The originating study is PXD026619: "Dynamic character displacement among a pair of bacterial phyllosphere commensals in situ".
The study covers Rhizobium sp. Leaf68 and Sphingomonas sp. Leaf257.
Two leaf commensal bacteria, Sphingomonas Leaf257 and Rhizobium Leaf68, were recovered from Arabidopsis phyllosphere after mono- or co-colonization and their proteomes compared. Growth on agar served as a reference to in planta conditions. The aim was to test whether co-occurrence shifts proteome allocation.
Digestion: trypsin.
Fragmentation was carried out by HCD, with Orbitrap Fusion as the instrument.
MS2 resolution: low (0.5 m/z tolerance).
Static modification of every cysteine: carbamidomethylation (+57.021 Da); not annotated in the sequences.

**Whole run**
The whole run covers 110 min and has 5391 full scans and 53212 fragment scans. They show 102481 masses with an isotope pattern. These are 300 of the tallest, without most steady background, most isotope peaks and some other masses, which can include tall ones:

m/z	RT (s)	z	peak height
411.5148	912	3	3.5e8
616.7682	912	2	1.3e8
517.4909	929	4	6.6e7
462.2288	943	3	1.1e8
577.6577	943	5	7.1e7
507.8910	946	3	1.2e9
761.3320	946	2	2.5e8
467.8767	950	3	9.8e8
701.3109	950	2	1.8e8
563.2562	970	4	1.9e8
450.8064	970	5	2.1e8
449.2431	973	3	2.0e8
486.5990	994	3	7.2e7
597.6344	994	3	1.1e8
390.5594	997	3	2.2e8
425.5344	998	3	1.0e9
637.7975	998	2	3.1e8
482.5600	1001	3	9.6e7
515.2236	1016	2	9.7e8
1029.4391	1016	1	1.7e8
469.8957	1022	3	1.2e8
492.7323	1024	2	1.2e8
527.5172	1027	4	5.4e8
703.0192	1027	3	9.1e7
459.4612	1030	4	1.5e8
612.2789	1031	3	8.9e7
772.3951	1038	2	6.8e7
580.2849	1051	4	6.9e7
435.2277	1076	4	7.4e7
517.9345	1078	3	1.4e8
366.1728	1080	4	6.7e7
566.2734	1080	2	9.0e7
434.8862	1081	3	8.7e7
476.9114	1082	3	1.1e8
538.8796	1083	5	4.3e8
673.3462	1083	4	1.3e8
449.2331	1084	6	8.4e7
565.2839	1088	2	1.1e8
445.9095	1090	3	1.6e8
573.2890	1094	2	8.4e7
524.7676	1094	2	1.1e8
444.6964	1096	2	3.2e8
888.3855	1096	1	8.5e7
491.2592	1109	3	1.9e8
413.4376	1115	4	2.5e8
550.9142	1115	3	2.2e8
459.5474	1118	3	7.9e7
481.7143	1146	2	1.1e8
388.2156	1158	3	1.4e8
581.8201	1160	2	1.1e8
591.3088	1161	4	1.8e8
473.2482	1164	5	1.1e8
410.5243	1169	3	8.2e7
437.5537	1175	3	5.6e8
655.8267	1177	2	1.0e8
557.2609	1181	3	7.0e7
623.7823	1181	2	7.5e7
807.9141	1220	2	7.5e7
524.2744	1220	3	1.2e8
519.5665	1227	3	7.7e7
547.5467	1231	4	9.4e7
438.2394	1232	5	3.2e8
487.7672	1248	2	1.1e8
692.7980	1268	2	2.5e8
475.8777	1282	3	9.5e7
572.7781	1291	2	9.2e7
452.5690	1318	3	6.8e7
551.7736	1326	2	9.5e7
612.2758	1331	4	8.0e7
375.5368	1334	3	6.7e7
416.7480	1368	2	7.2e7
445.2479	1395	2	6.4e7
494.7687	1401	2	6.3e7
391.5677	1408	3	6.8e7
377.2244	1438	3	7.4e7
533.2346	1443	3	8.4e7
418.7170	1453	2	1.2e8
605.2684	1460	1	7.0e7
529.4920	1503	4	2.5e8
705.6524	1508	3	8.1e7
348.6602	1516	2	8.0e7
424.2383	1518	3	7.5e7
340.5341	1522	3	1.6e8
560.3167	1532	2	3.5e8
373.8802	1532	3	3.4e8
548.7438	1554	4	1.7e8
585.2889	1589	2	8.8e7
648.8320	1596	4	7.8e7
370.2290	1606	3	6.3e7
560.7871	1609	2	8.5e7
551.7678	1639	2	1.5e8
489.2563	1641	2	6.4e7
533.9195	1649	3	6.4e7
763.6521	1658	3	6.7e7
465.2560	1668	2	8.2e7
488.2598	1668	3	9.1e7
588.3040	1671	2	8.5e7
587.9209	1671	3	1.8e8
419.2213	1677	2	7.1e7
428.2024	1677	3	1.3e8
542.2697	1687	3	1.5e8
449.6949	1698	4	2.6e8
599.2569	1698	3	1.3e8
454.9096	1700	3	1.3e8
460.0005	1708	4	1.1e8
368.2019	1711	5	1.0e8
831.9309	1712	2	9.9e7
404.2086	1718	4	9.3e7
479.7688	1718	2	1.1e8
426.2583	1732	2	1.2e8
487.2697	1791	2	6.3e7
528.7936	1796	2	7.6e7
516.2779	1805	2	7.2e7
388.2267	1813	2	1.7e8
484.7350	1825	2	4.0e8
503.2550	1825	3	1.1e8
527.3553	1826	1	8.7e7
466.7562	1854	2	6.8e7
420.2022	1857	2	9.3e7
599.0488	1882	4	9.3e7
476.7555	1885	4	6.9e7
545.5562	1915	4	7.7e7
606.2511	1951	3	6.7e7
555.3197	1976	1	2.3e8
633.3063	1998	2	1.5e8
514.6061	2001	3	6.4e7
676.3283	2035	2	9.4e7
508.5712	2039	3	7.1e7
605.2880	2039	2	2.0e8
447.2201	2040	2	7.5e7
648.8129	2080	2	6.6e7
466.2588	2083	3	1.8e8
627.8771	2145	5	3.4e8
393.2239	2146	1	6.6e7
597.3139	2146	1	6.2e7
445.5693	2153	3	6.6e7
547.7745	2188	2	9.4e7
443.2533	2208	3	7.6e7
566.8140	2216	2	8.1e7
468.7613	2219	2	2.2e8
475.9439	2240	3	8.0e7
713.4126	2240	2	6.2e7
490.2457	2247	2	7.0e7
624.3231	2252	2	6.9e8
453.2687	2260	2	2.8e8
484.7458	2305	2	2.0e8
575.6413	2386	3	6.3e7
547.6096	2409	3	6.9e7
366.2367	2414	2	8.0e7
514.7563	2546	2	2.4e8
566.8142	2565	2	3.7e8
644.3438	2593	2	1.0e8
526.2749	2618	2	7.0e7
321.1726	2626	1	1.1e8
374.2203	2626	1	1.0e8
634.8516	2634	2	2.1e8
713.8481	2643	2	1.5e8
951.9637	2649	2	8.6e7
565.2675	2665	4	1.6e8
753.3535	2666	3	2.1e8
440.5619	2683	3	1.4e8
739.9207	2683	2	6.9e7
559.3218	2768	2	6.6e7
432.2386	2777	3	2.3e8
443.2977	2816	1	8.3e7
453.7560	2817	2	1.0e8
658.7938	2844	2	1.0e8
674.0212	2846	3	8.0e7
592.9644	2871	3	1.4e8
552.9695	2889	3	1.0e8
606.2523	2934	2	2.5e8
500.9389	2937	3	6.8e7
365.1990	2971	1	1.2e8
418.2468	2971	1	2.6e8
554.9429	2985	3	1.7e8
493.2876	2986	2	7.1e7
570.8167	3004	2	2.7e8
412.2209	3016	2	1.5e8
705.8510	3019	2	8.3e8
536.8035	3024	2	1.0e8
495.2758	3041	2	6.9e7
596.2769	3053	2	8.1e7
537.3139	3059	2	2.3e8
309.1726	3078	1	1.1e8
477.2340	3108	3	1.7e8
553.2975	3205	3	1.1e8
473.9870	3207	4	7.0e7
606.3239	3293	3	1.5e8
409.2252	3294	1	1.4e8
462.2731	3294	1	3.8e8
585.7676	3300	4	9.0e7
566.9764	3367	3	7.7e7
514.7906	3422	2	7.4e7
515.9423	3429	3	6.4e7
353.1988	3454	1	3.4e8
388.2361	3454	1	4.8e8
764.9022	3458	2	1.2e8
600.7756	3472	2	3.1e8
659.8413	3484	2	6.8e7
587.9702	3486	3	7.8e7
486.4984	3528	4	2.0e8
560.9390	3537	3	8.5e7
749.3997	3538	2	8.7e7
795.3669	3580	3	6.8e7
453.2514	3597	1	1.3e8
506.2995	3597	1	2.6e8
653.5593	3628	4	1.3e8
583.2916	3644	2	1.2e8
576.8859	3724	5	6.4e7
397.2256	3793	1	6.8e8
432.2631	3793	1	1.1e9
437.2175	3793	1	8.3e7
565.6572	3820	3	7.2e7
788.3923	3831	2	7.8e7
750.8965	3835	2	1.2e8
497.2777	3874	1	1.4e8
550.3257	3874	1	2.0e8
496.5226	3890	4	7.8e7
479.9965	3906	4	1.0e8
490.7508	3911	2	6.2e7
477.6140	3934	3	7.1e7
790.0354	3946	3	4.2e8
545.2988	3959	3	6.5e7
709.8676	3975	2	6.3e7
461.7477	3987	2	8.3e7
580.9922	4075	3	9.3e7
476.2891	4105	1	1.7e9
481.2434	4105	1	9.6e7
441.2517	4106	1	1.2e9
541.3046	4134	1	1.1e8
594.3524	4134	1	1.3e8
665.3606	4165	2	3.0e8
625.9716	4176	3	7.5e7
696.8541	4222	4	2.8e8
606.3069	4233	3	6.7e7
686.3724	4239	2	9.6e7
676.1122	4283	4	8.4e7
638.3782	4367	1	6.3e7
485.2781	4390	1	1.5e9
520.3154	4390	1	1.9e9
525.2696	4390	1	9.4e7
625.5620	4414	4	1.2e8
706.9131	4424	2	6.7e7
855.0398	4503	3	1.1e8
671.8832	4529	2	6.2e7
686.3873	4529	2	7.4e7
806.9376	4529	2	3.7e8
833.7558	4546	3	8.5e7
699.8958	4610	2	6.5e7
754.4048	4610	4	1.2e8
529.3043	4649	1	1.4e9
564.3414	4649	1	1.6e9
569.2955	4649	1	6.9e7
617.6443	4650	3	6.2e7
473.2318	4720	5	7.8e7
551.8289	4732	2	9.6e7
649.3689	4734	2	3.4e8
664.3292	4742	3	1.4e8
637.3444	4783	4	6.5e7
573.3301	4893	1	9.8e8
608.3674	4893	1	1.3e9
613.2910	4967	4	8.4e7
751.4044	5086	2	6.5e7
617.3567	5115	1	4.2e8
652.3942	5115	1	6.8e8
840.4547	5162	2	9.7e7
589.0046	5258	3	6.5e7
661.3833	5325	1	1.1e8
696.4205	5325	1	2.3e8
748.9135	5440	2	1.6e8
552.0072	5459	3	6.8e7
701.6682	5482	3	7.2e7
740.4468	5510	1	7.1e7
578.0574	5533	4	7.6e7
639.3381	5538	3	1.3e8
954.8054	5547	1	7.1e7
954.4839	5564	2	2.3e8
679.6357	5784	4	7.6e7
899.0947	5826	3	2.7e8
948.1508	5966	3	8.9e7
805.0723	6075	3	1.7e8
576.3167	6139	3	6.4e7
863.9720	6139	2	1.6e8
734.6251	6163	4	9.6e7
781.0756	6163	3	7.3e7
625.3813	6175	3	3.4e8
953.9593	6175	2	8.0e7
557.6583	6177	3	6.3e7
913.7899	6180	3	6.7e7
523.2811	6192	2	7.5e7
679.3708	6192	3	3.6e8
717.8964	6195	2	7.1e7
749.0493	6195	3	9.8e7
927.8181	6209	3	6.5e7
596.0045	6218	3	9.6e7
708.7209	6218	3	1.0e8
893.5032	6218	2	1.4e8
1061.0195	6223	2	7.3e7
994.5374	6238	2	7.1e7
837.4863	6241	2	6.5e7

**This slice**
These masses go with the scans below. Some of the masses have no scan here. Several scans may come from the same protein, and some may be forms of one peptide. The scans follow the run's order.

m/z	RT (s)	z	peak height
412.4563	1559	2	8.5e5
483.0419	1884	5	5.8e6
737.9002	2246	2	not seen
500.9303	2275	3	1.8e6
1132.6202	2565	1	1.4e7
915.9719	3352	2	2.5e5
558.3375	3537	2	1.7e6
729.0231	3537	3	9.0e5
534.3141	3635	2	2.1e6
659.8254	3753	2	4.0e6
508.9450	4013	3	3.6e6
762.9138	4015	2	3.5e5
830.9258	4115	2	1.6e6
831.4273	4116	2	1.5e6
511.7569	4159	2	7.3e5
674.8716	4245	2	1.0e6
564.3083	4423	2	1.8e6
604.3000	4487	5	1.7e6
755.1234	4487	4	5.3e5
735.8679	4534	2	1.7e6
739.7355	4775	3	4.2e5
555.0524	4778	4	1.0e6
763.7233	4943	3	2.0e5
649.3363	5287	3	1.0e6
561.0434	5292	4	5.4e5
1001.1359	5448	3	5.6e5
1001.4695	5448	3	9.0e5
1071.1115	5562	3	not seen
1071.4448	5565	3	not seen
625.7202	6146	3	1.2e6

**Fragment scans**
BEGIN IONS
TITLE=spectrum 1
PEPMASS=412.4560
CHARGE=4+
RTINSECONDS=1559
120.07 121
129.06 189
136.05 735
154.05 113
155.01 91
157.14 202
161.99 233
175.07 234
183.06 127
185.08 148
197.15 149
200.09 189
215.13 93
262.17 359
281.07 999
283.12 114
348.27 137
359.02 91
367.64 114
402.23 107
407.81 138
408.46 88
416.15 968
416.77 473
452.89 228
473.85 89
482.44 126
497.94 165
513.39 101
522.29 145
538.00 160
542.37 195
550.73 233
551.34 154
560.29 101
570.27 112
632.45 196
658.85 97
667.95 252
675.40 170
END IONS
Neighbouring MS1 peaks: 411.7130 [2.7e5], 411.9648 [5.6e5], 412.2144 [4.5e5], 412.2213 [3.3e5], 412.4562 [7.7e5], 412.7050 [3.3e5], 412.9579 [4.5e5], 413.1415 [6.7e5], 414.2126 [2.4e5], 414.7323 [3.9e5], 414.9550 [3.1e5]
Fragment annotation:
- y1, 175.07
- y2, 262.17
- y7(2+), 473.85
- y8(2+), 522.29
- y9(2+), 550.73
- y10(2+), 632.45
- y11(2+), 667.95
- b2, 185.08
- y6(2+) or y10-H2O(3+), 416.15
- immonium F, 120.07
- immonium Y, 136.05
Possible identities:
  LAQAYGPDHRFESR (confidence 0.99)
Protein: Histidine kinase (N4G62_15735, A0ABU5LUT2, Sphingomonas sanguinis)

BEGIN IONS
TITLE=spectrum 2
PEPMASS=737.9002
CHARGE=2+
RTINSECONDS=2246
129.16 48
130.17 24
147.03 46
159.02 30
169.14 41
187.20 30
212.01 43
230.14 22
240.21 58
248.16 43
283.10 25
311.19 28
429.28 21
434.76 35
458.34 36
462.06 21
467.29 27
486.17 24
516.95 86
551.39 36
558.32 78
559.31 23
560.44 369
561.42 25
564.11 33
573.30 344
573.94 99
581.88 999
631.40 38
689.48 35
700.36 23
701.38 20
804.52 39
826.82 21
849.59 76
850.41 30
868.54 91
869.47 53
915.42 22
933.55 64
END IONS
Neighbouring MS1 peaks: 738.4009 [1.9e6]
Fragment annotation: no assignments
Possible identities: no peptide assigned

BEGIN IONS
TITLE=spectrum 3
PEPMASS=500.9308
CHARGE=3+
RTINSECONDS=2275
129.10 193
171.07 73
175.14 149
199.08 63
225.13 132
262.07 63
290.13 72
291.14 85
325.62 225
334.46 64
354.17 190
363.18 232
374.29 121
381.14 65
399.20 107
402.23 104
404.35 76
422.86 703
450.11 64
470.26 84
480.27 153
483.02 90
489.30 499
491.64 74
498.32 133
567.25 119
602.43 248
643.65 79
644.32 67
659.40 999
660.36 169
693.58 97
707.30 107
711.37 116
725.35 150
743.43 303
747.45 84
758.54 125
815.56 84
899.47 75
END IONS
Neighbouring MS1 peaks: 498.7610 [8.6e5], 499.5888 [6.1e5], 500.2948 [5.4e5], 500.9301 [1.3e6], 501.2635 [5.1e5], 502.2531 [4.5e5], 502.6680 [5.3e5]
Fragment annotation:
- y1, 175.14
- y3, 402.23
- y4, 489.30
- y5, 602.43
- y6, 659.40
- y7, 758.54
- y8, 815.56
- b2, 225.13
- b4, 399.20
- b5, 498.32
- b8, 743.43
- b10, 899.47
- b4-H2O, 381.14
- b5-H2O, 480.27
- b6-H2O, 567.25
- b8-H2O, 725.35
- b8-H2O(2+), 363.18
- a5, 470.26
- y6+i, 660.36
Possible identities:
  HSSSVSTGVGLSNIR (confidence 0.99)
Protein: Histidine kinase (N4G62_15735, A0ABU5LUT2, Sphingomonas sanguinis)

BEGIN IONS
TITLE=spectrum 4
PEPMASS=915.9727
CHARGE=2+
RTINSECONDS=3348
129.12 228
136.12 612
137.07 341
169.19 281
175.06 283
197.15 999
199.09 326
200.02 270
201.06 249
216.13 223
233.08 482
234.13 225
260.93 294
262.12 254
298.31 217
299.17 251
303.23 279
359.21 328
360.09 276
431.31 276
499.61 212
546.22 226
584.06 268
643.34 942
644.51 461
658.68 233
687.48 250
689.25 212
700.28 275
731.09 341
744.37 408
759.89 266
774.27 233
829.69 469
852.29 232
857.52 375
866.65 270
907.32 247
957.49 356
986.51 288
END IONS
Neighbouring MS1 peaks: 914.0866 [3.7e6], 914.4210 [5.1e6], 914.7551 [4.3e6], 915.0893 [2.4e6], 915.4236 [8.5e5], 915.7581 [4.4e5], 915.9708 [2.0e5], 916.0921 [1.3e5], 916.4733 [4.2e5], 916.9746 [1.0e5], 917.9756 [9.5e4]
Fragment annotation:
- y1, 175.06
- y3, 303.23
- y4, 431.31
- y5, 546.22
- y6, 643.34
- y7, 744.37
- y9, 957.49
- y17(2+), 866.65
- b2, 197.15
- a2, 169.19
- precursor-H2O(2+), 907.32
- y6+i, 644.51
Possible identities:
  VPVTGTATFNVTPDQAGR (confidence 0.99)
Protein: Cytochrome c oxidase assembly protein CtaG (ctaG, A0ABU5LVN8, Sphingomonas sanguinis)

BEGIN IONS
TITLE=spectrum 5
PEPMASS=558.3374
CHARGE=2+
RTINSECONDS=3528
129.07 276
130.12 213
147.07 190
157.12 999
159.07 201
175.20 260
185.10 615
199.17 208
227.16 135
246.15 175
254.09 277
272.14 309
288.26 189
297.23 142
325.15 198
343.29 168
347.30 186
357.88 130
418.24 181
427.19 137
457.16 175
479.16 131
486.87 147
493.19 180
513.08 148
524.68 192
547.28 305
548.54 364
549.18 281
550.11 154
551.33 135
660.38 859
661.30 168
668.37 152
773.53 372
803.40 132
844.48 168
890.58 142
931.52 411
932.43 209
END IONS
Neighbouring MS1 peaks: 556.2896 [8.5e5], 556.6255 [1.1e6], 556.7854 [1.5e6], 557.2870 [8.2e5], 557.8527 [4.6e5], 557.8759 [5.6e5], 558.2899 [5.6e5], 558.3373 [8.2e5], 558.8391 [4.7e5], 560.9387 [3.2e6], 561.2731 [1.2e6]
Fragment annotation:
- y1, 147.07
- y2, 246.15
- y3, 347.30
- y4, 418.24
- y5, 547.28
- y6, 660.38
- y7, 773.53
- y8, 844.48
- y9, 931.52
- b2, 185.10
- b3, 272.14
- b4, 343.29
- y1-H2O, 129.07
- b3-H2O, 254.09
- b4-H2O, 325.15
- a2, 157.12
- precursor-H2O(2+), 549.18
- y6+i, 661.30
- y9+i, 932.43
Possible identities:
  LASAIIEATVK (confidence 0.99)
Protein: tRNA-dihydrouridine synthase (NS319_03355, A0A147I4S5, Sphingomonas sanguinis)

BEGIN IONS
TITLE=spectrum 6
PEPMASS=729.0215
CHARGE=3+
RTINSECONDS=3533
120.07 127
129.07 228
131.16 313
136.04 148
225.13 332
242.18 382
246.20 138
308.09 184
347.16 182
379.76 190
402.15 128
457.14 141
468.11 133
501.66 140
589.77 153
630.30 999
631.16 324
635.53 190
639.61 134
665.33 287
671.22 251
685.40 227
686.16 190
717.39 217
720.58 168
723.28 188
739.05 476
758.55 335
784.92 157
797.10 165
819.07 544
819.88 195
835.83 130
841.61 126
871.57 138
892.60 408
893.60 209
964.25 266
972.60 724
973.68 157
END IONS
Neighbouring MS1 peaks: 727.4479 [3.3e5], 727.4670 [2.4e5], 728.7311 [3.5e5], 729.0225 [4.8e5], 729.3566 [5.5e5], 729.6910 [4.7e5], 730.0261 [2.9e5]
Fragment annotation:
- y2, 246.20
- y3, 347.16
- y6, 630.30
- y7, 758.55
- y7(2+), 379.76
- y8, 871.57
- y12(2+), 665.33
- y13(2+), 739.05
- y14(2+), 819.07
- y15(2+), 892.60
- b2, 242.18
- b3, 402.15
- b2-NH3, 225.13
- y9 or y16(2+), 972.60
- precursor-H2O(3+), 723.28
- immonium F, 120.07
- y6+i, 631.16
Possible identities:
  IQCFCFTQQTLKPGETAR (confidence 0.99)
Protein: Cytochrome c oxidase assembly protein CtaG (ctaG, A0ABU5LVN8, Sphingomonas sanguinis)

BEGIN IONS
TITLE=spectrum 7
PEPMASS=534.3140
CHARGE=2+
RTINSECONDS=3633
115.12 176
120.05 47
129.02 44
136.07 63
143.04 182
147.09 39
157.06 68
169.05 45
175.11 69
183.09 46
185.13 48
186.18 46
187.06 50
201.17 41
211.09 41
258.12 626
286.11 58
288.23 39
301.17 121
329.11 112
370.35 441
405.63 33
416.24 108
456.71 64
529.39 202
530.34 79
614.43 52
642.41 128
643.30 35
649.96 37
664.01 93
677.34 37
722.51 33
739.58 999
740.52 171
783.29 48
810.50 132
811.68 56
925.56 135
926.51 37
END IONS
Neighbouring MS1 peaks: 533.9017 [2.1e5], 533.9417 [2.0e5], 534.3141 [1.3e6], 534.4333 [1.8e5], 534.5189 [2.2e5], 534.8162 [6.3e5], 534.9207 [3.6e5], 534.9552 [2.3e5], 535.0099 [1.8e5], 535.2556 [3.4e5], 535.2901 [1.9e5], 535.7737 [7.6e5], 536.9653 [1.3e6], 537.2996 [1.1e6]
Fragment annotation:
- y1, 175.11
- y2, 288.23
- y3, 416.24
- y4, 529.39
- y5, 642.41
- y6, 739.58
- y6(2+), 370.35
- y7, 810.50
- y8, 925.56
- b2, 143.04
- b3, 258.12
- b4, 329.11
- y1-H2O, 157.06
- y6-NH3, 722.51
- a2, 115.12
- a4, 301.17
- y4+i, 530.34
- y5+i, 643.30
- y6+i, 740.52
- y7+i, 811.68
- y8+i, 926.51
Possible identities:
  AADAPLIQLR (confidence 0.99)
Protein: ABC transporter ATP-binding protein (N4G62_02750, A0ABU5LML6, Sphingomonas sanguinis)

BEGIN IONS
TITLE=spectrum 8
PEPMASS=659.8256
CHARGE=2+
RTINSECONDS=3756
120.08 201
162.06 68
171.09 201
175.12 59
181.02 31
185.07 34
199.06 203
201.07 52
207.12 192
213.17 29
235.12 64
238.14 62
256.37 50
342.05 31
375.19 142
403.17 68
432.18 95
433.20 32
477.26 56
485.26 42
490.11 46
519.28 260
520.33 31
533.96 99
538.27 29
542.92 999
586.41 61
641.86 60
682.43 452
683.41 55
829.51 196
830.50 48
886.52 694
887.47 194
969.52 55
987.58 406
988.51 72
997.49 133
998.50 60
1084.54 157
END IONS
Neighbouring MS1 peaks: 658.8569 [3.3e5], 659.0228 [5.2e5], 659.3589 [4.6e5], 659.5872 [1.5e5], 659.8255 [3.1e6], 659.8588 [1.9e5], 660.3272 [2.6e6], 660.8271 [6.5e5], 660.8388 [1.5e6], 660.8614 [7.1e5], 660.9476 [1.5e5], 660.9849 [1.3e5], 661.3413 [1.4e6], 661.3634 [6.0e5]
Fragment annotation:
- y1, 175.12
- y4, 432.18
- y5, 519.28
- y6, 682.43
- y7, 829.51
- y8, 886.52
- y9, 987.58
- y10, 1084.54
- y10(2+), 542.92
- y11(2+), 586.41
- b2, 235.12
- b8, 887.47
- y2-H2O, 256.37
- y9-H2O, 969.52
- y9-H2O(2+), 485.26
- y10-H2O(2+), 533.96
- a2, 207.12
- y5+i, 520.33
- y6+i, 683.41
- y7+i, 830.50
- y9+i, 988.51
Possible identities:
  FSPTGFYSSAVR (confidence 0.99)
Protein: Nitronate monooxygenase (HKX05_04085, A0A7Y7QV36, Sphingomonas sanguinis)

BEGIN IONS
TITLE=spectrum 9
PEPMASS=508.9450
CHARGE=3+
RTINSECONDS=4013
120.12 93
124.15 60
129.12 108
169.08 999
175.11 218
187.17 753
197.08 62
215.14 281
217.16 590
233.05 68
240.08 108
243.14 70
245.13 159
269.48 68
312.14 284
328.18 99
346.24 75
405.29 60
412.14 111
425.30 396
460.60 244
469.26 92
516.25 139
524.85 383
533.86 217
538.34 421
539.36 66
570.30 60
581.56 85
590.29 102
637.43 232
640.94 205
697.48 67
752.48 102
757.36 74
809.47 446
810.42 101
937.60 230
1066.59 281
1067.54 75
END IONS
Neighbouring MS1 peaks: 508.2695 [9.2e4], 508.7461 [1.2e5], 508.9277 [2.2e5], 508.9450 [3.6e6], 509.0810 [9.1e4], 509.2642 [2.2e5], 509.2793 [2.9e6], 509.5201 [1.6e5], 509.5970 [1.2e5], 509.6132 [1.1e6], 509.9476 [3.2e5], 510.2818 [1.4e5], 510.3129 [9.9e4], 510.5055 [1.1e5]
Fragment annotation:
- y1, 175.11
- y2, 312.14
- y3, 425.30
- y4, 538.34
- y5, 637.43
- y6, 752.48
- y7, 809.47
- y7(2+), 405.29
- y8, 937.60
- y8(2+), 469.26
- y9, 1066.59
- y9(2+), 533.86
- y10(2+), 590.29
- y11(2+), 640.94
- b2, 245.13
- b3, 346.24
- y9-H2O(2+), 524.85
- y10-H2O(2+), 581.56
- y12-H2O(2+), 697.48
- b3-H2O, 328.18
- b5-H2O, 570.30
- a2, 217.16
- y4+i, 539.36
- y7+i, 810.42
- y9+i, 1067.54
Possible identities:
  LMTIEQGDVLLHR (confidence 0.99)
Protein: Nitronate monooxygenase (HKX05_04085, A0A7Y7QV36, Sphingomonas sanguinis)

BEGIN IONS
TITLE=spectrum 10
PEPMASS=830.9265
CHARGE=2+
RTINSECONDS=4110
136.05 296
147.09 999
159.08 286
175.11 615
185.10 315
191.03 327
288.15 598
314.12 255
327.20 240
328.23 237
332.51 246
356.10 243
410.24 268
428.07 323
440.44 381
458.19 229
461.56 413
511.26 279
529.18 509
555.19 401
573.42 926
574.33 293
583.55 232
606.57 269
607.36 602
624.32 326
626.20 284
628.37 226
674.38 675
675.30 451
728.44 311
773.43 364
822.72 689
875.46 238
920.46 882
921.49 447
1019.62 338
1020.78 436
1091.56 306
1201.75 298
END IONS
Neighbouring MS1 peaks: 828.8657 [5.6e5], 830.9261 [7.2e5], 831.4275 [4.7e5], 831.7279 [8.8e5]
Fragment annotation:
- y1, 147.09
- y5, 573.42
- y6, 674.38
- y7, 773.43
- y8, 920.46
- y9, 1019.62
- b3, 314.12
- b4, 428.07
- b5, 529.18
- y4-H2O, 458.19
- b4-H2O, 410.24
- b5-H2O, 511.26
- b6-H2O, 624.32
- y5+i, 574.33
- y8+i, 921.49
Possible identities:
  TPDNTLVFVTPEEAK (confidence 0.99)
Protein: Nitronate monooxygenase (HKX05_04085, A0A7Y7QV36, Sphingomonas sanguinis)

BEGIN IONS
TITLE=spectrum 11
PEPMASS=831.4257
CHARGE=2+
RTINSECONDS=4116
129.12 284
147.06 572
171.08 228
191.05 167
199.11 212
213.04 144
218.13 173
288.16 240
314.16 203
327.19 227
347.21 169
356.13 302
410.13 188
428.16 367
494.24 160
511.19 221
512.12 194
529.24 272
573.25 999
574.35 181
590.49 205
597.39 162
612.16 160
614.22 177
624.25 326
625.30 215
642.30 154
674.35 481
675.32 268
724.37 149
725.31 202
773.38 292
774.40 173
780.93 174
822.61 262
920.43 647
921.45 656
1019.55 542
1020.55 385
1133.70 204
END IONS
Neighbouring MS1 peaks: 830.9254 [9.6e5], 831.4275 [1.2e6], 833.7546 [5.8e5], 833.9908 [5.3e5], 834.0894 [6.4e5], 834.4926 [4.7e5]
Fragment annotation:
- y1, 147.06
- y2, 218.13
- y3, 347.21
- y5, 573.25
- y6, 674.35
- y7, 773.38
- y8, 920.43
- y9, 1019.55
- b2, 199.11
- b3, 314.16
- b4, 428.16
- b5, 529.24
- b6, 642.30
- y1-H2O, 129.12
- b4-H2O, 410.13
- b5-H2O, 511.19
- b6-H2O, 624.25
- b7-NH3, 724.37
- a2, 171.08
- a6, 614.22
- y5+i, 574.35
- y6+i, 675.32
- y7+i, 774.40
- y9+i, 1020.55
Possible identities:
  TPDNTLVFVTPEEAK selected as M+1 (confidence 0.99)
Protein: Nitronate monooxygenase (HKX05_04085, A0A7Y7QV36, Sphingomonas sanguinis)

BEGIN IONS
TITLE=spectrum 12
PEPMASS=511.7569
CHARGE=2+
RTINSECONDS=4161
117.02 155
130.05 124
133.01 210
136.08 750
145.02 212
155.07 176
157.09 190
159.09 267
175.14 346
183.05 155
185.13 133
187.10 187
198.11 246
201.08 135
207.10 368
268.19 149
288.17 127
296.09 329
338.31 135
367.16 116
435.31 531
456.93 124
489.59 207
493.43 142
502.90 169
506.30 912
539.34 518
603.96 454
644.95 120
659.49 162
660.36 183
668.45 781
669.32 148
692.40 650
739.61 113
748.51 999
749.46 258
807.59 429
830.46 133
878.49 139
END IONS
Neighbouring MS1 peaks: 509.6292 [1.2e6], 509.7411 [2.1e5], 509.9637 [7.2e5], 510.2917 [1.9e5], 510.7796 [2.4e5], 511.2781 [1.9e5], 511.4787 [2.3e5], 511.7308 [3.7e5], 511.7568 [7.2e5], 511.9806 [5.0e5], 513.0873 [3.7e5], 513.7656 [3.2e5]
Fragment annotation:
- y1, 175.14
- y2, 288.17
- y3, 435.31
- y4, 506.30
- y5, 692.40
- y6, 807.59
- y7, 878.49
- b2, 145.02
- y1-H2O, 157.09
- b3-H2O, 198.11
- b8-H2O, 830.46
- a2, 117.02
- precursor-H2O(2+), 502.90
- immonium W, 159.09
Possible identities:
  GSADWAFIR (confidence 0.99)
Protein: tRNA-dihydrouridine synthase (NS319_03355, A0A147I4S5, Sphingomonas sanguinis)

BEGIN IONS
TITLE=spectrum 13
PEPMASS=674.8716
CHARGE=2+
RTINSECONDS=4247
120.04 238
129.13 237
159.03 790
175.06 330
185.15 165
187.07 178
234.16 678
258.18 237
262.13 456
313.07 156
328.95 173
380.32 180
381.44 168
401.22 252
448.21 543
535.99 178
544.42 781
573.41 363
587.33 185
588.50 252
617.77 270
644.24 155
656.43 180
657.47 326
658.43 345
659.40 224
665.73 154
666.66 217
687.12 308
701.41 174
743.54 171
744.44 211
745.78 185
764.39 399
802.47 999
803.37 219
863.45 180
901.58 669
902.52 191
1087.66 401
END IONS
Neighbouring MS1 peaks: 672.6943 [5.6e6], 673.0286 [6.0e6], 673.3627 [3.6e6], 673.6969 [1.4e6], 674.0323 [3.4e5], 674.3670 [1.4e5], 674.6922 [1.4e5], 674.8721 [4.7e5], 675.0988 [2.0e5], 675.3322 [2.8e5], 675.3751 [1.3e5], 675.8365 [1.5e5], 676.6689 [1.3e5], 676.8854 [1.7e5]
Fragment annotation:
- y1, 175.06
- y3, 401.22
- y5, 573.41
- y6, 701.41
- y7, 802.47
- y8, 901.58
- y9, 1087.66
- y9(2+), 544.42
- y10(2+), 617.77
- b2, 262.13
- b3, 448.21
- a2, 234.16
- precursor-H2O(2+), 665.73
- immonium F, 120.04
- immonium W, 159.03
- y7+i, 803.37
- y8+i, 902.52
Possible identities:
  NFWVTKGDLLR (confidence 0.98)
Protein: Nitronate monooxygenase (HKX05_04085, A0A7Y7QV36, Sphingomonas sanguinis)

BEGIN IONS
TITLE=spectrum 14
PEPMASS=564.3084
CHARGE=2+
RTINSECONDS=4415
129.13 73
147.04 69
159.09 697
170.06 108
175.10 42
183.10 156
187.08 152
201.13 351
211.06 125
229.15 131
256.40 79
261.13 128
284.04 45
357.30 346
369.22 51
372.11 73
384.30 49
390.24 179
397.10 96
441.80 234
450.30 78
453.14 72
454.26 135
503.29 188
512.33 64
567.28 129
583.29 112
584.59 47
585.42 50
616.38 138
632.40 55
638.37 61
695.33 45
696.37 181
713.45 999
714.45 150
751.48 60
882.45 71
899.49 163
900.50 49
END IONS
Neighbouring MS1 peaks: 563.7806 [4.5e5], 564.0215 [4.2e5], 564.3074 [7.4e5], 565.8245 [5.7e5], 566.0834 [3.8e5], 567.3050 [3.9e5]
Fragment annotation:
- y1, 147.04
- y3, 261.13
- y4, 390.24
- y5, 503.29
- y6, 616.38
- y7, 713.45
- y7(2+), 357.30
- y8, 899.49
- y8(2+), 450.30
- b2, 229.15
- b4, 512.33
- y1-H2O, 129.13
- y2-NH3, 187.08
- y4-H2O, 372.11
- y7-H2O, 695.33
- y7-NH3, 696.37
- y8-NH3, 882.45
- b2-H2O, 211.06
- b3-H2O, 397.10
- a2, 201.13
- immonium W, 159.09
- y7+i, 714.45
- y8+i, 900.50
Possible identities:
  EVWPLIEGGK (confidence 0.99)
Protein: Nitronate monooxygenase (HKX05_04085, A0A7Y7QV36, Sphingomonas sanguinis)

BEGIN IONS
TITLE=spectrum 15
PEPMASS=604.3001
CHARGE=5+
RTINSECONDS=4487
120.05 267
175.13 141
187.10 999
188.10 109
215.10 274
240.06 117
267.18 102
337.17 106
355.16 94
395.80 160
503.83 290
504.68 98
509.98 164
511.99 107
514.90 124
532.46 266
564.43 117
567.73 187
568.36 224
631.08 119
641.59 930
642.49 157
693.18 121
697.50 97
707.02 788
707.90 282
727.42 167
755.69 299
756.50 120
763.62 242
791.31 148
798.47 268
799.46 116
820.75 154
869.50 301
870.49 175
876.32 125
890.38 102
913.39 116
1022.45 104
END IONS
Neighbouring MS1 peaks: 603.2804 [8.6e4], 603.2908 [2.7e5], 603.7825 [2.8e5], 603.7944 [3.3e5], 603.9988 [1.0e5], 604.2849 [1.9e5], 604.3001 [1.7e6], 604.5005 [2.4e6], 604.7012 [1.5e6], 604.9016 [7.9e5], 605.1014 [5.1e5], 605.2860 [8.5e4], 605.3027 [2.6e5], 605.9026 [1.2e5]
Fragment annotation:
- y1, 175.13
- y4, 564.43
- y5, 727.42
- y6, 798.47
- y7, 869.50
- y9(2+), 532.46
- y11(2+), 641.59
- y12(2+), 707.02
- y13(2+), 763.62
- y14(2+), 820.75
- b2, 215.10
- b10, 1022.45
- b10(2+), 511.99
- b9-NH3, 890.38
- a2, 187.10
- immonium F, 120.05
- y6+i, 799.46
- y7+i, 870.49
Possible identities:
  TLQEIAHGGDVEQNLMFAGHAAYNFKR (confidence 0.99)
Protein: Nitronate monooxygenase (HKX05_04085, A0A7Y7QV36, Sphingomonas sanguinis)

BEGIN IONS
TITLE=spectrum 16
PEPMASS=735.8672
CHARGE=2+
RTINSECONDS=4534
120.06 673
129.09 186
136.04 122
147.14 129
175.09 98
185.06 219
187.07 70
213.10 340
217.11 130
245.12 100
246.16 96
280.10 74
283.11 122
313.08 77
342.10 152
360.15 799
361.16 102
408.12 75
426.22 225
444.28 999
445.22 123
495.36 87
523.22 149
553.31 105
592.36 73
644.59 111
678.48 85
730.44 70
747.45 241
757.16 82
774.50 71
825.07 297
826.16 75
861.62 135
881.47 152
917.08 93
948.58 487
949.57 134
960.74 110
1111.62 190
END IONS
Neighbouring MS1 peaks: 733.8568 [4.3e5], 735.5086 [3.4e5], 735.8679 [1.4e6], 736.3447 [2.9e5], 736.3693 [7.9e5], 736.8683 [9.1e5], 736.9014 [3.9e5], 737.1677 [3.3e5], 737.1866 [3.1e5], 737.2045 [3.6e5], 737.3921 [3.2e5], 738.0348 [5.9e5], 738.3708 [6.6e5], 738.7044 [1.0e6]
Fragment annotation:
- y1, 147.14
- y2, 246.16
- y4, 444.28
- y7, 747.45
- y8, 861.62
- y9, 948.58
- y10, 1111.62
- y12(2+), 678.48
- b2, 213.10
- b3, 360.15
- b4, 523.22
- y1-H2O, 129.09
- y4-H2O, 426.22
- y7-NH3, 730.44
- b3-H2O, 342.10
- b5-H2O, 592.36
- a2, 185.06
- immonium F, 120.06
- immonium Y, 136.04
- b3+i, 361.16
- y4+i, 445.22
- y9+i, 949.57
Possible identities:
  DPFYSNGFVPTVK (confidence 0.99)
Protein: Nitronate monooxygenase (HKX05_04085, A0A7Y7QV36, Sphingomonas sanguinis)

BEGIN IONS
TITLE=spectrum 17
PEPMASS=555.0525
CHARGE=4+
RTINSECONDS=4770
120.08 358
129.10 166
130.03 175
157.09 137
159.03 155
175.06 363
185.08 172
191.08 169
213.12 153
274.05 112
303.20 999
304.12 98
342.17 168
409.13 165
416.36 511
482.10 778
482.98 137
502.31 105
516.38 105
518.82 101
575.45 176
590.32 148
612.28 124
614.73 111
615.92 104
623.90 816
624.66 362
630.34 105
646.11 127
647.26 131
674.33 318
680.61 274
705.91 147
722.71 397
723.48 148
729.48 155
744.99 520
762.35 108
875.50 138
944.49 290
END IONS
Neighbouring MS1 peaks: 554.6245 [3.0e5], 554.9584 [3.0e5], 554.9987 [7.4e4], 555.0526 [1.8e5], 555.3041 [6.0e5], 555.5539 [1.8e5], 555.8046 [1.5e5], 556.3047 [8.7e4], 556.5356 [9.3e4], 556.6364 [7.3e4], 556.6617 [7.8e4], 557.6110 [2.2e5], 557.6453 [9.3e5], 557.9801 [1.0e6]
Fragment annotation:
- y1, 175.06
- y2, 303.20
- y8(2+), 518.82
- y9(2+), 575.45
- y10(2+), 623.90
- y10(3+), 416.36
- y11(2+), 680.61
- y12(2+), 744.99
- b3, 274.05
- b5, 516.38
- b6, 630.34
- y1-H2O, 157.09
- b2-H2O, 185.08
- b6-H2O, 612.28
- b7 or b13(2+), 729.48
Possible identities:
  TTALENVELPLLYRGEDKR (confidence 0.99)
Protein: ABC transporter ATP-binding protein (N4G62_02750, A0ABU5LML6, Sphingomonas sanguinis)

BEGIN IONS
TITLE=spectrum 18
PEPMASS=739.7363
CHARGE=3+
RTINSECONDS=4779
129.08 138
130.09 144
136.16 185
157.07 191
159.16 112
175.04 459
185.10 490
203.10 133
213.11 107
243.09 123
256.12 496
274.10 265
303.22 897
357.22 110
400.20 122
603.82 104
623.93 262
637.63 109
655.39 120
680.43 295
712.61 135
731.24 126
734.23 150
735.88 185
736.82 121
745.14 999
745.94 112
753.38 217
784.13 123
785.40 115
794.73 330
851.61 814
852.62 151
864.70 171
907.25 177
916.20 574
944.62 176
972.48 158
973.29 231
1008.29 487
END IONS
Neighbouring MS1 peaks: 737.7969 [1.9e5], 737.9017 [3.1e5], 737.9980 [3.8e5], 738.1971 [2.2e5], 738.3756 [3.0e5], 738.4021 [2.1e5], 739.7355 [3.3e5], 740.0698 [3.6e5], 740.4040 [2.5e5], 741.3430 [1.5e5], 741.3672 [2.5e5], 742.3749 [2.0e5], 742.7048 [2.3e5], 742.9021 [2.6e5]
Same neutral mass as scan 17, in a different charge state and at about the same time. Shared peaks include that scan's b3, y1, y2, y10(2+), y11(2+) and y12(2+).
Fragment annotation:
- y1, 175.04
- y2, 303.22
- y10(2+), 623.93
- y11(2+), 680.43
- y12(2+), 745.14
- y13(2+), 794.73
- y14(2+), 851.61
- y15(2+), 916.20
- y16(2+), 972.48
- y17(2+), 1008.29
- b2, 203.10
- b3, 274.10
- y1-H2O, 157.07
- y3-H2O, 400.20
- y12-H2O(2+), 735.88
- b2-H2O, 185.10
- b3-H2O, 256.12
- immonium Y, 136.16
Possible identities:
  TTALENVELPLLYRGEDKR (confidence 0.99)
Protein: ABC transporter ATP-binding protein (N4G62_02750, A0ABU5LML6, Sphingomonas sanguinis)

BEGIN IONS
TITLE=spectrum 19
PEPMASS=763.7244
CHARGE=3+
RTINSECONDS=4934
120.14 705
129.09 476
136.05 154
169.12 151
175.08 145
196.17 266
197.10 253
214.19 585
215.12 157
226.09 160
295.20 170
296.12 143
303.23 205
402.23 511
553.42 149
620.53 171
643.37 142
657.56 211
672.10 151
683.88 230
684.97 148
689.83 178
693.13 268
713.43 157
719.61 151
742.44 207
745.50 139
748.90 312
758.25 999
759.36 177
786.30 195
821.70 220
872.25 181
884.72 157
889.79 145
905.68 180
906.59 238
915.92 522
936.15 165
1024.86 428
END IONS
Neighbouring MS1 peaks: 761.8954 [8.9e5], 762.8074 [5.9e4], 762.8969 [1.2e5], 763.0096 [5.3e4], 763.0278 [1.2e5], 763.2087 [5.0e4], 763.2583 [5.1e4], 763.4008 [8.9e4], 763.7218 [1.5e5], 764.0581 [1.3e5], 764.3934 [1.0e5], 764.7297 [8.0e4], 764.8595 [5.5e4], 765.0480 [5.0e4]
Fragment annotation:
- y3, 303.23
- y4, 402.23
- y8, 905.68
- y12(2+), 657.56
- y16(2+), 872.25
- y17(2+), 915.92
- y19(2+), 1024.86
- b12(2+), 643.37
- y1-H2O, 129.09
- y17-H2O(2+), 906.59
- b3-H2O, 295.20
- a2, 214.19
- y13(2+) or b13(2+), 693.13
- y15(2+) or b15-H2O(2+), 821.70
- immonium F, 120.14
Possible identities:
  QIAFSTQEAGDHVFQLDVGVK (confidence 0.99)
Protein: Nitronate monooxygenase (HKX05_04085, A0A7Y7QV36, Sphingomonas sanguinis)

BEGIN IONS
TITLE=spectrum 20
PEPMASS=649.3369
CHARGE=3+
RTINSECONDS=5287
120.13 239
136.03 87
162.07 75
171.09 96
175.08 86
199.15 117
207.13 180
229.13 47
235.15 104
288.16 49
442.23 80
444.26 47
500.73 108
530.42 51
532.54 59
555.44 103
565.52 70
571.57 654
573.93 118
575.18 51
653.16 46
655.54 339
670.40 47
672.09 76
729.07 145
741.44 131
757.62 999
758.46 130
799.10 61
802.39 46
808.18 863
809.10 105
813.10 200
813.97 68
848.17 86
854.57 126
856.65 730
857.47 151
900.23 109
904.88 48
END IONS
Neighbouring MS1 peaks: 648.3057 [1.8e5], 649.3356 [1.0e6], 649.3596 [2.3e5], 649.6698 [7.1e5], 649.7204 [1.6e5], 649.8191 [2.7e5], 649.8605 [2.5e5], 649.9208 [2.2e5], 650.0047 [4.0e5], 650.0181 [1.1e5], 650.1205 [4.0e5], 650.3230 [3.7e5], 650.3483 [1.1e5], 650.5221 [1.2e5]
Compared with scan 8, this peptide measures about 627.35 Da heavier. Shared peaks include scan 8's b2 and y1. Moved by the same mass, divided by the ion's charge: that scan's y10(2+) to 856.65 (y15(2+) here), y11(2+) to 900.23 (y16(2+) here).
Fragment annotation:
- y1, 175.08
- y2, 288.16
- y4, 532.54
- y6, 802.39
- y9(2+), 530.42
- y10(2+), 573.93
- y11(2+), 655.54
- y12(2+), 729.07
- y13(2+), 757.62
- y14(2+), 808.18
- y15(2+), 856.65
- y15(3+), 571.57
- y16(2+), 900.23
- b2, 235.15
- b8(2+), 444.26
- y14-H2O(2+), 799.10
- a2, 207.13
- immonium F, 120.13
- immonium Y, 136.03
Possible identities:
  FSPTGFYSSAVRNPFLR (confidence 0.99)
Protein: Nitronate monooxygenase (HKX05_04085, A0A7Y7QV36, Sphingomonas sanguinis)

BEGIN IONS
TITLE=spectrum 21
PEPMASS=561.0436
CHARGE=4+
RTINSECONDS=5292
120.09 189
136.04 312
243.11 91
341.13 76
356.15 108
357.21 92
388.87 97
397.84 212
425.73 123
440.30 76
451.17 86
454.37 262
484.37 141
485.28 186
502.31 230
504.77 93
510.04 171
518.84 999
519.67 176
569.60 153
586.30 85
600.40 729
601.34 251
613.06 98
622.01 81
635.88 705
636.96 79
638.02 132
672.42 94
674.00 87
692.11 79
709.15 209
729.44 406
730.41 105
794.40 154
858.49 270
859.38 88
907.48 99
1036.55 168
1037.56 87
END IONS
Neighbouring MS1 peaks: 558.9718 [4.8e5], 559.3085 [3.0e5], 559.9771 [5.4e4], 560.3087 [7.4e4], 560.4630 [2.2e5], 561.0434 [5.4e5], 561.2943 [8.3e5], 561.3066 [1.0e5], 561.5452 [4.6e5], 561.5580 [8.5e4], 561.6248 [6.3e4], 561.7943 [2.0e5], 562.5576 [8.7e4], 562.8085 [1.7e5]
Fragment annotation:
- y4, 502.31
- y5, 601.34
- y6, 672.42
- y7, 729.44
- y8, 858.49
- b5(2+), 341.13
- b6, 794.40
- b6(2+), 397.84
- b7, 907.48
- b7(2+), 454.37
- b8, 1036.55
- b8(2+), 518.84
- b9(2+), 600.40
- b10(2+), 635.88
- y4-H2O, 484.37
- y4-NH3, 485.28
- immonium Y, 136.04
- y7+i, 730.41
- y8+i, 859.38
- b8+i, 1037.56
Possible identities:
  ERHEELIEYAIEGAVQQVK (confidence 0.99)
Protein: Nitronate monooxygenase (HKX05_04085, A0A7Y7QV36, Sphingomonas sanguinis)

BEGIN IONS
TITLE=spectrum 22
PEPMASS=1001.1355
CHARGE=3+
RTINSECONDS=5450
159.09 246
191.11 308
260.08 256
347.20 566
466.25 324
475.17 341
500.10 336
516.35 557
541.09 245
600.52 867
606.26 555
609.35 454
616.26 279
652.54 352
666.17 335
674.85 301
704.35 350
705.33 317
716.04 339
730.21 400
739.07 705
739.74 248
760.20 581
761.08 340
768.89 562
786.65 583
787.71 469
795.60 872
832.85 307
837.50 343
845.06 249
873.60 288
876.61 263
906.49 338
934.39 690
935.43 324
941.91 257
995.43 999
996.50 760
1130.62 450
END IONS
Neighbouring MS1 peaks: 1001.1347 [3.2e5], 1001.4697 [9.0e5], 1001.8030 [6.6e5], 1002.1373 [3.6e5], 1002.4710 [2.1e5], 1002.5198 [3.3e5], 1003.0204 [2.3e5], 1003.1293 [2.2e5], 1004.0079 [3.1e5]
Fragment annotation:
- y5, 475.17
- y6, 606.26
- y9, 995.43
- b4, 466.25
- b8, 934.39
- b9(2+), 516.35
- b10, 1130.62
- b11(2+), 609.35
- b12(2+), 674.85
- b13(2+), 739.07
- b14(2+), 795.60
- b15(2+), 845.06
- b16(2+), 873.60
- immonium W, 159.09
- b8+i, 935.43
- y9+i, 996.50
Possible identities:
  AAWHPLEEPVSMQLVGCTPYEMGEAAK (confidence 0.99)
Protein: tRNA-dihydrouridine synthase (NS319_03355, A0A147I4S5, Sphingomonas sanguinis)

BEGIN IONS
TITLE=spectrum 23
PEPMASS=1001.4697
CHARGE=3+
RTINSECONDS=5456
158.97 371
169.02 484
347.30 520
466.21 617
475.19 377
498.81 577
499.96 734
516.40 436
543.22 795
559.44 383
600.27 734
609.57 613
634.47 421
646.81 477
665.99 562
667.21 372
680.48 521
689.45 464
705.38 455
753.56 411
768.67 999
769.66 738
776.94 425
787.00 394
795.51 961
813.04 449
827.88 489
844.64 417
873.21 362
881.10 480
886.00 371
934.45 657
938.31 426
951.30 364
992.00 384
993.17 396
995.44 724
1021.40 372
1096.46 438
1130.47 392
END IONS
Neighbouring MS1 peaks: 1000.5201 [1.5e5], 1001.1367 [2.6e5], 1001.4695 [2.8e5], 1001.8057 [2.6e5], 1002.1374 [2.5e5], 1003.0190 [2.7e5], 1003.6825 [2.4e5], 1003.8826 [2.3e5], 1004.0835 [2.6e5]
Fragment annotation:
- y5, 475.19
- y9, 995.44
- y10, 1096.46
- y15(2+), 827.88
- b4, 466.21
- b8, 934.45
- b9(2+), 516.40
- b10, 1130.47
- b11(2+), 609.57
- b14(2+), 795.51
- immonium W, 158.97
Possible identities:
  AAWHPLEEPVSMQLVGCTPYEMGEAAK selected as M+1 (confidence 0.90)
Protein: tRNA-dihydrouridine synthase (NS319_03355, A0A147I4S5, Sphingomonas sanguinis)

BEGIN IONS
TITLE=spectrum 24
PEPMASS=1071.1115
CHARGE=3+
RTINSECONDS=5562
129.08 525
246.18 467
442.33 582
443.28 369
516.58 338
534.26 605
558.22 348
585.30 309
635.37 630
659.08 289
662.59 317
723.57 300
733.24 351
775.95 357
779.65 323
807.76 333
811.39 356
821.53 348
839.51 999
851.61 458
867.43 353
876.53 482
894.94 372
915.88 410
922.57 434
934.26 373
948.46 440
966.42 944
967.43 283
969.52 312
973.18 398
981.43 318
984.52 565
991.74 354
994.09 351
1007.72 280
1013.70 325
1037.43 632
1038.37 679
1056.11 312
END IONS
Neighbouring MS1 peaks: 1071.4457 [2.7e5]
Fragment annotation:
- y5, 534.26
- y6, 635.37
- y9, 966.42
- y10, 1037.43
- b5, 558.22
- y9+i, 967.43
Possible identities:
  KDQADCMGCLSQCLFSSWADSETNSTGR (confidence 0.90)
Protein: Nitronate monooxygenase (HKX05_04085, A0A7Y7QV36, Sphingomonas sanguinis)

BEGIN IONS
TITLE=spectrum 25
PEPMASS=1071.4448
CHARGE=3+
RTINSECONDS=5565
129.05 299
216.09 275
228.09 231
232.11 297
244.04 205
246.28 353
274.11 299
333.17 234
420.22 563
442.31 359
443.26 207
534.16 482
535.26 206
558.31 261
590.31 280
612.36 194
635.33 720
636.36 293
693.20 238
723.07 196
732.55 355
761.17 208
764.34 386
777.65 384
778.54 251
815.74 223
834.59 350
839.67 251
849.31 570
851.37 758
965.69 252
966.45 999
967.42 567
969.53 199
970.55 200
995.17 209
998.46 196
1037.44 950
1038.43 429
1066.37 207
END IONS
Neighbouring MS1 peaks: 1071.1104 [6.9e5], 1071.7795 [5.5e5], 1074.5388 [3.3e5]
Fragment annotation:
- y2, 232.11
- y3, 333.17
- y4, 420.22
- y5, 534.16
- y6, 635.33
- y7, 764.34
- y8, 851.37
- y9, 966.45
- y10, 1037.44
- y11(2+), 612.36
- b2, 244.04
- b5, 558.31
- b7, 849.31
- b9, 1066.37
- b10(2+), 590.31
- b13(2+), 777.65
- b14(2+), 834.59
- b17(2+), 995.17
- a2, 216.09
- y5+i, 535.26
- y6+i, 636.36
- y9+i, 967.42
- y10+i, 1038.43
Possible identities:
  KDQADCMGCLSQCLFSSWADSETNSTGR selected as M+1 (confidence 0.98)
Protein: Nitronate monooxygenase (HKX05_04085, A0A7Y7QV36, Sphingomonas sanguinis)

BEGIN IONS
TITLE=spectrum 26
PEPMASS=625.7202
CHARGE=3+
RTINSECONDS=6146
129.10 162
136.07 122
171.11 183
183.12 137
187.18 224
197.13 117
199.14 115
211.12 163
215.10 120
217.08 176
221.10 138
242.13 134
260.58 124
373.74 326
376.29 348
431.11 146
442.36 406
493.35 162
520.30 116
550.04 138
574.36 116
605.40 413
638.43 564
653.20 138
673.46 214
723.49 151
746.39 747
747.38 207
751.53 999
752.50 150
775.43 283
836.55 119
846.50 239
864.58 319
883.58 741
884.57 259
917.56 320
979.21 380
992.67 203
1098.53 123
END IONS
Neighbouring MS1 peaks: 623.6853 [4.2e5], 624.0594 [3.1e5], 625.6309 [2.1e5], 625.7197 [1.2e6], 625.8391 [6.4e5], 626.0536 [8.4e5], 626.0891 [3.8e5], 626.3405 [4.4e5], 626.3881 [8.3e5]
Fragment annotation:
- y5, 574.36
- y6, 673.46
- y8, 883.58
- y8(2+), 442.36
- b3(2+), 171.11
- b6, 638.43
- b7, 751.53
- b7(2+), 376.29
- b8, 864.58
- b9, 992.67
- y1-H2O, 129.10
- b2-NH3, 211.12
- a7, 723.49
- b7+i, 752.50
- y8+i, 884.57
Possible identities:
  ARLPSLLLQPLVENAIK (confidence 0.99)
Protein: Histidine kinase (N4G62_15735, A0ABU5LUT2, Sphingomonas sanguinis)

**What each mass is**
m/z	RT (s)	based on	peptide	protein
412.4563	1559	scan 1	LAQAYGPDHRFESR	Histidine kinase (A0ABU5LUT2)
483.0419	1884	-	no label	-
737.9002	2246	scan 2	no label	-
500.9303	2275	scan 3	HSSSVSTGVGLSNIR	Histidine kinase (A0ABU5LUT2)
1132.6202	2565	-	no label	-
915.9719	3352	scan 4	VPVTGTATFNVTPDQAGR	ctaG
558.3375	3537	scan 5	LASAIIEATVK	tRNA-dihydrouridine synthase (A0A147I4S5)
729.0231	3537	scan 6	IQCFCFTQQTLKPGETAR	ctaG
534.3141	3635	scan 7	AADAPLIQLR	ABC transporter ATP-binding protein (A0ABU5LML6)
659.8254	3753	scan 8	FSPTGFYSSAVR	Nitronate monooxygenase (A0A7Y7QV36)
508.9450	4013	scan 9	LMTIEQGDVLLHR	Nitronate monooxygenase (A0A7Y7QV36)
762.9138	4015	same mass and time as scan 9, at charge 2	LMTIEQGDVLLHR	Nitronate monooxygenase (A0A7Y7QV36)
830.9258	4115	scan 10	TPDNTLVFVTPEEAK	Nitronate monooxygenase (A0A7Y7QV36)
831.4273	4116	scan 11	TPDNTLVFVTPEEAK selected as M+1	Nitronate monooxygenase (A0A7Y7QV36)
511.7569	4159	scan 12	GSADWAFIR	tRNA-dihydrouridine synthase (A0A147I4S5)
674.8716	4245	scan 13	NFWVTKGDLLR	Nitronate monooxygenase (A0A7Y7QV36)
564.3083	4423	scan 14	EVWPLIEGGK	Nitronate monooxygenase (A0A7Y7QV36)
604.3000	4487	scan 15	TLQEIAHGGDVEQNLMFAGHAAYNFKR	Nitronate monooxygenase (A0A7Y7QV36)
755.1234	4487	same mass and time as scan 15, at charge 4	TLQEIAHGGDVEQNLMFAGHAAYNFKR	Nitronate monooxygenase (A0A7Y7QV36)
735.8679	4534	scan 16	DPFYSNGFVPTVK	Nitronate monooxygenase (A0A7Y7QV36)
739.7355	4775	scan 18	TTALENVELPLLYRGEDKR	ABC transporter ATP-binding protein (A0ABU5LML6)
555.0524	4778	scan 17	TTALENVELPLLYRGEDKR	ABC transporter ATP-binding protein (A0ABU5LML6)
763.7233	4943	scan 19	QIAFSTQEAGDHVFQLDVGVK	Nitronate monooxygenase (A0A7Y7QV36)
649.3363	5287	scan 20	FSPTGFYSSAVRNPFLR	Nitronate monooxygenase (A0A7Y7QV36)
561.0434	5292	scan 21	ERHEELIEYAIEGAVQQVK	Nitronate monooxygenase (A0A7Y7QV36)
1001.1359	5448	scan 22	AAWHPLEEPVSMQLVGCTPYEMGEAAK	tRNA-dihydrouridine synthase (A0A147I4S5)
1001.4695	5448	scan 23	AAWHPLEEPVSMQLVGCTPYEMGEAAK selected as M+1	tRNA-dihydrouridine synthase (A0A147I4S5)
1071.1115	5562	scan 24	KDQADCMGCLSQCLFSSWADSETNSTGR	Nitronate monooxygenase (A0A7Y7QV36)
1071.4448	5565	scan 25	KDQADCMGCLSQCLFSSWADSETNSTGR selected as M+1	Nitronate monooxygenase (A0A7Y7QV36)
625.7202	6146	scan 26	ARLPSLLLQPLVENAIK	Histidine kinase (A0ABU5LUT2)

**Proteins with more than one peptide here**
- Scans 1, 3 and 26: 3 peptides of Histidine kinase (N4G62_15735, A0ABU5LUT2, Sphingomonas sanguinis). These scans cover residues 269-285, 324-338 and 341-354 of its 379 residues.
- Scans 4 and 6: 2 peptides of Cytochrome c oxidase assembly protein CtaG (ctaG, A0ABU5LVN8, Sphingomonas sanguinis). These scans cover residues 101-118 and 123-140 of its 179 residues.
- Scans 5, 12, 22 and 23: 3 peptides of tRNA-dihydrouridine synthase (NS319_03355, A0A147I4S5, Sphingomonas sanguinis). These scans cover residues 64-90, 126-136 and 185-193 of its 333 residues.
- Scans 7, 17 and 18: 2 peptides of ABC transporter ATP-binding protein (N4G62_02750, A0ABU5LML6, Sphingomonas sanguinis). These scans cover residues 2-11 and 104-122 of its 243 residues.
- Scans 8, 9, 10, 11, 13, 14, 15, 16, 19, 20, 21, 24 and 25: 11 peptides of Nitronate monooxygenase (HKX05_04085, A0A7Y7QV36, Sphingomonas sanguinis). These scans cover residues 14-23, 71-89, 275-304, 313-333, 336-346, 361-375, 379-406 and 418-457 of its 467 residues.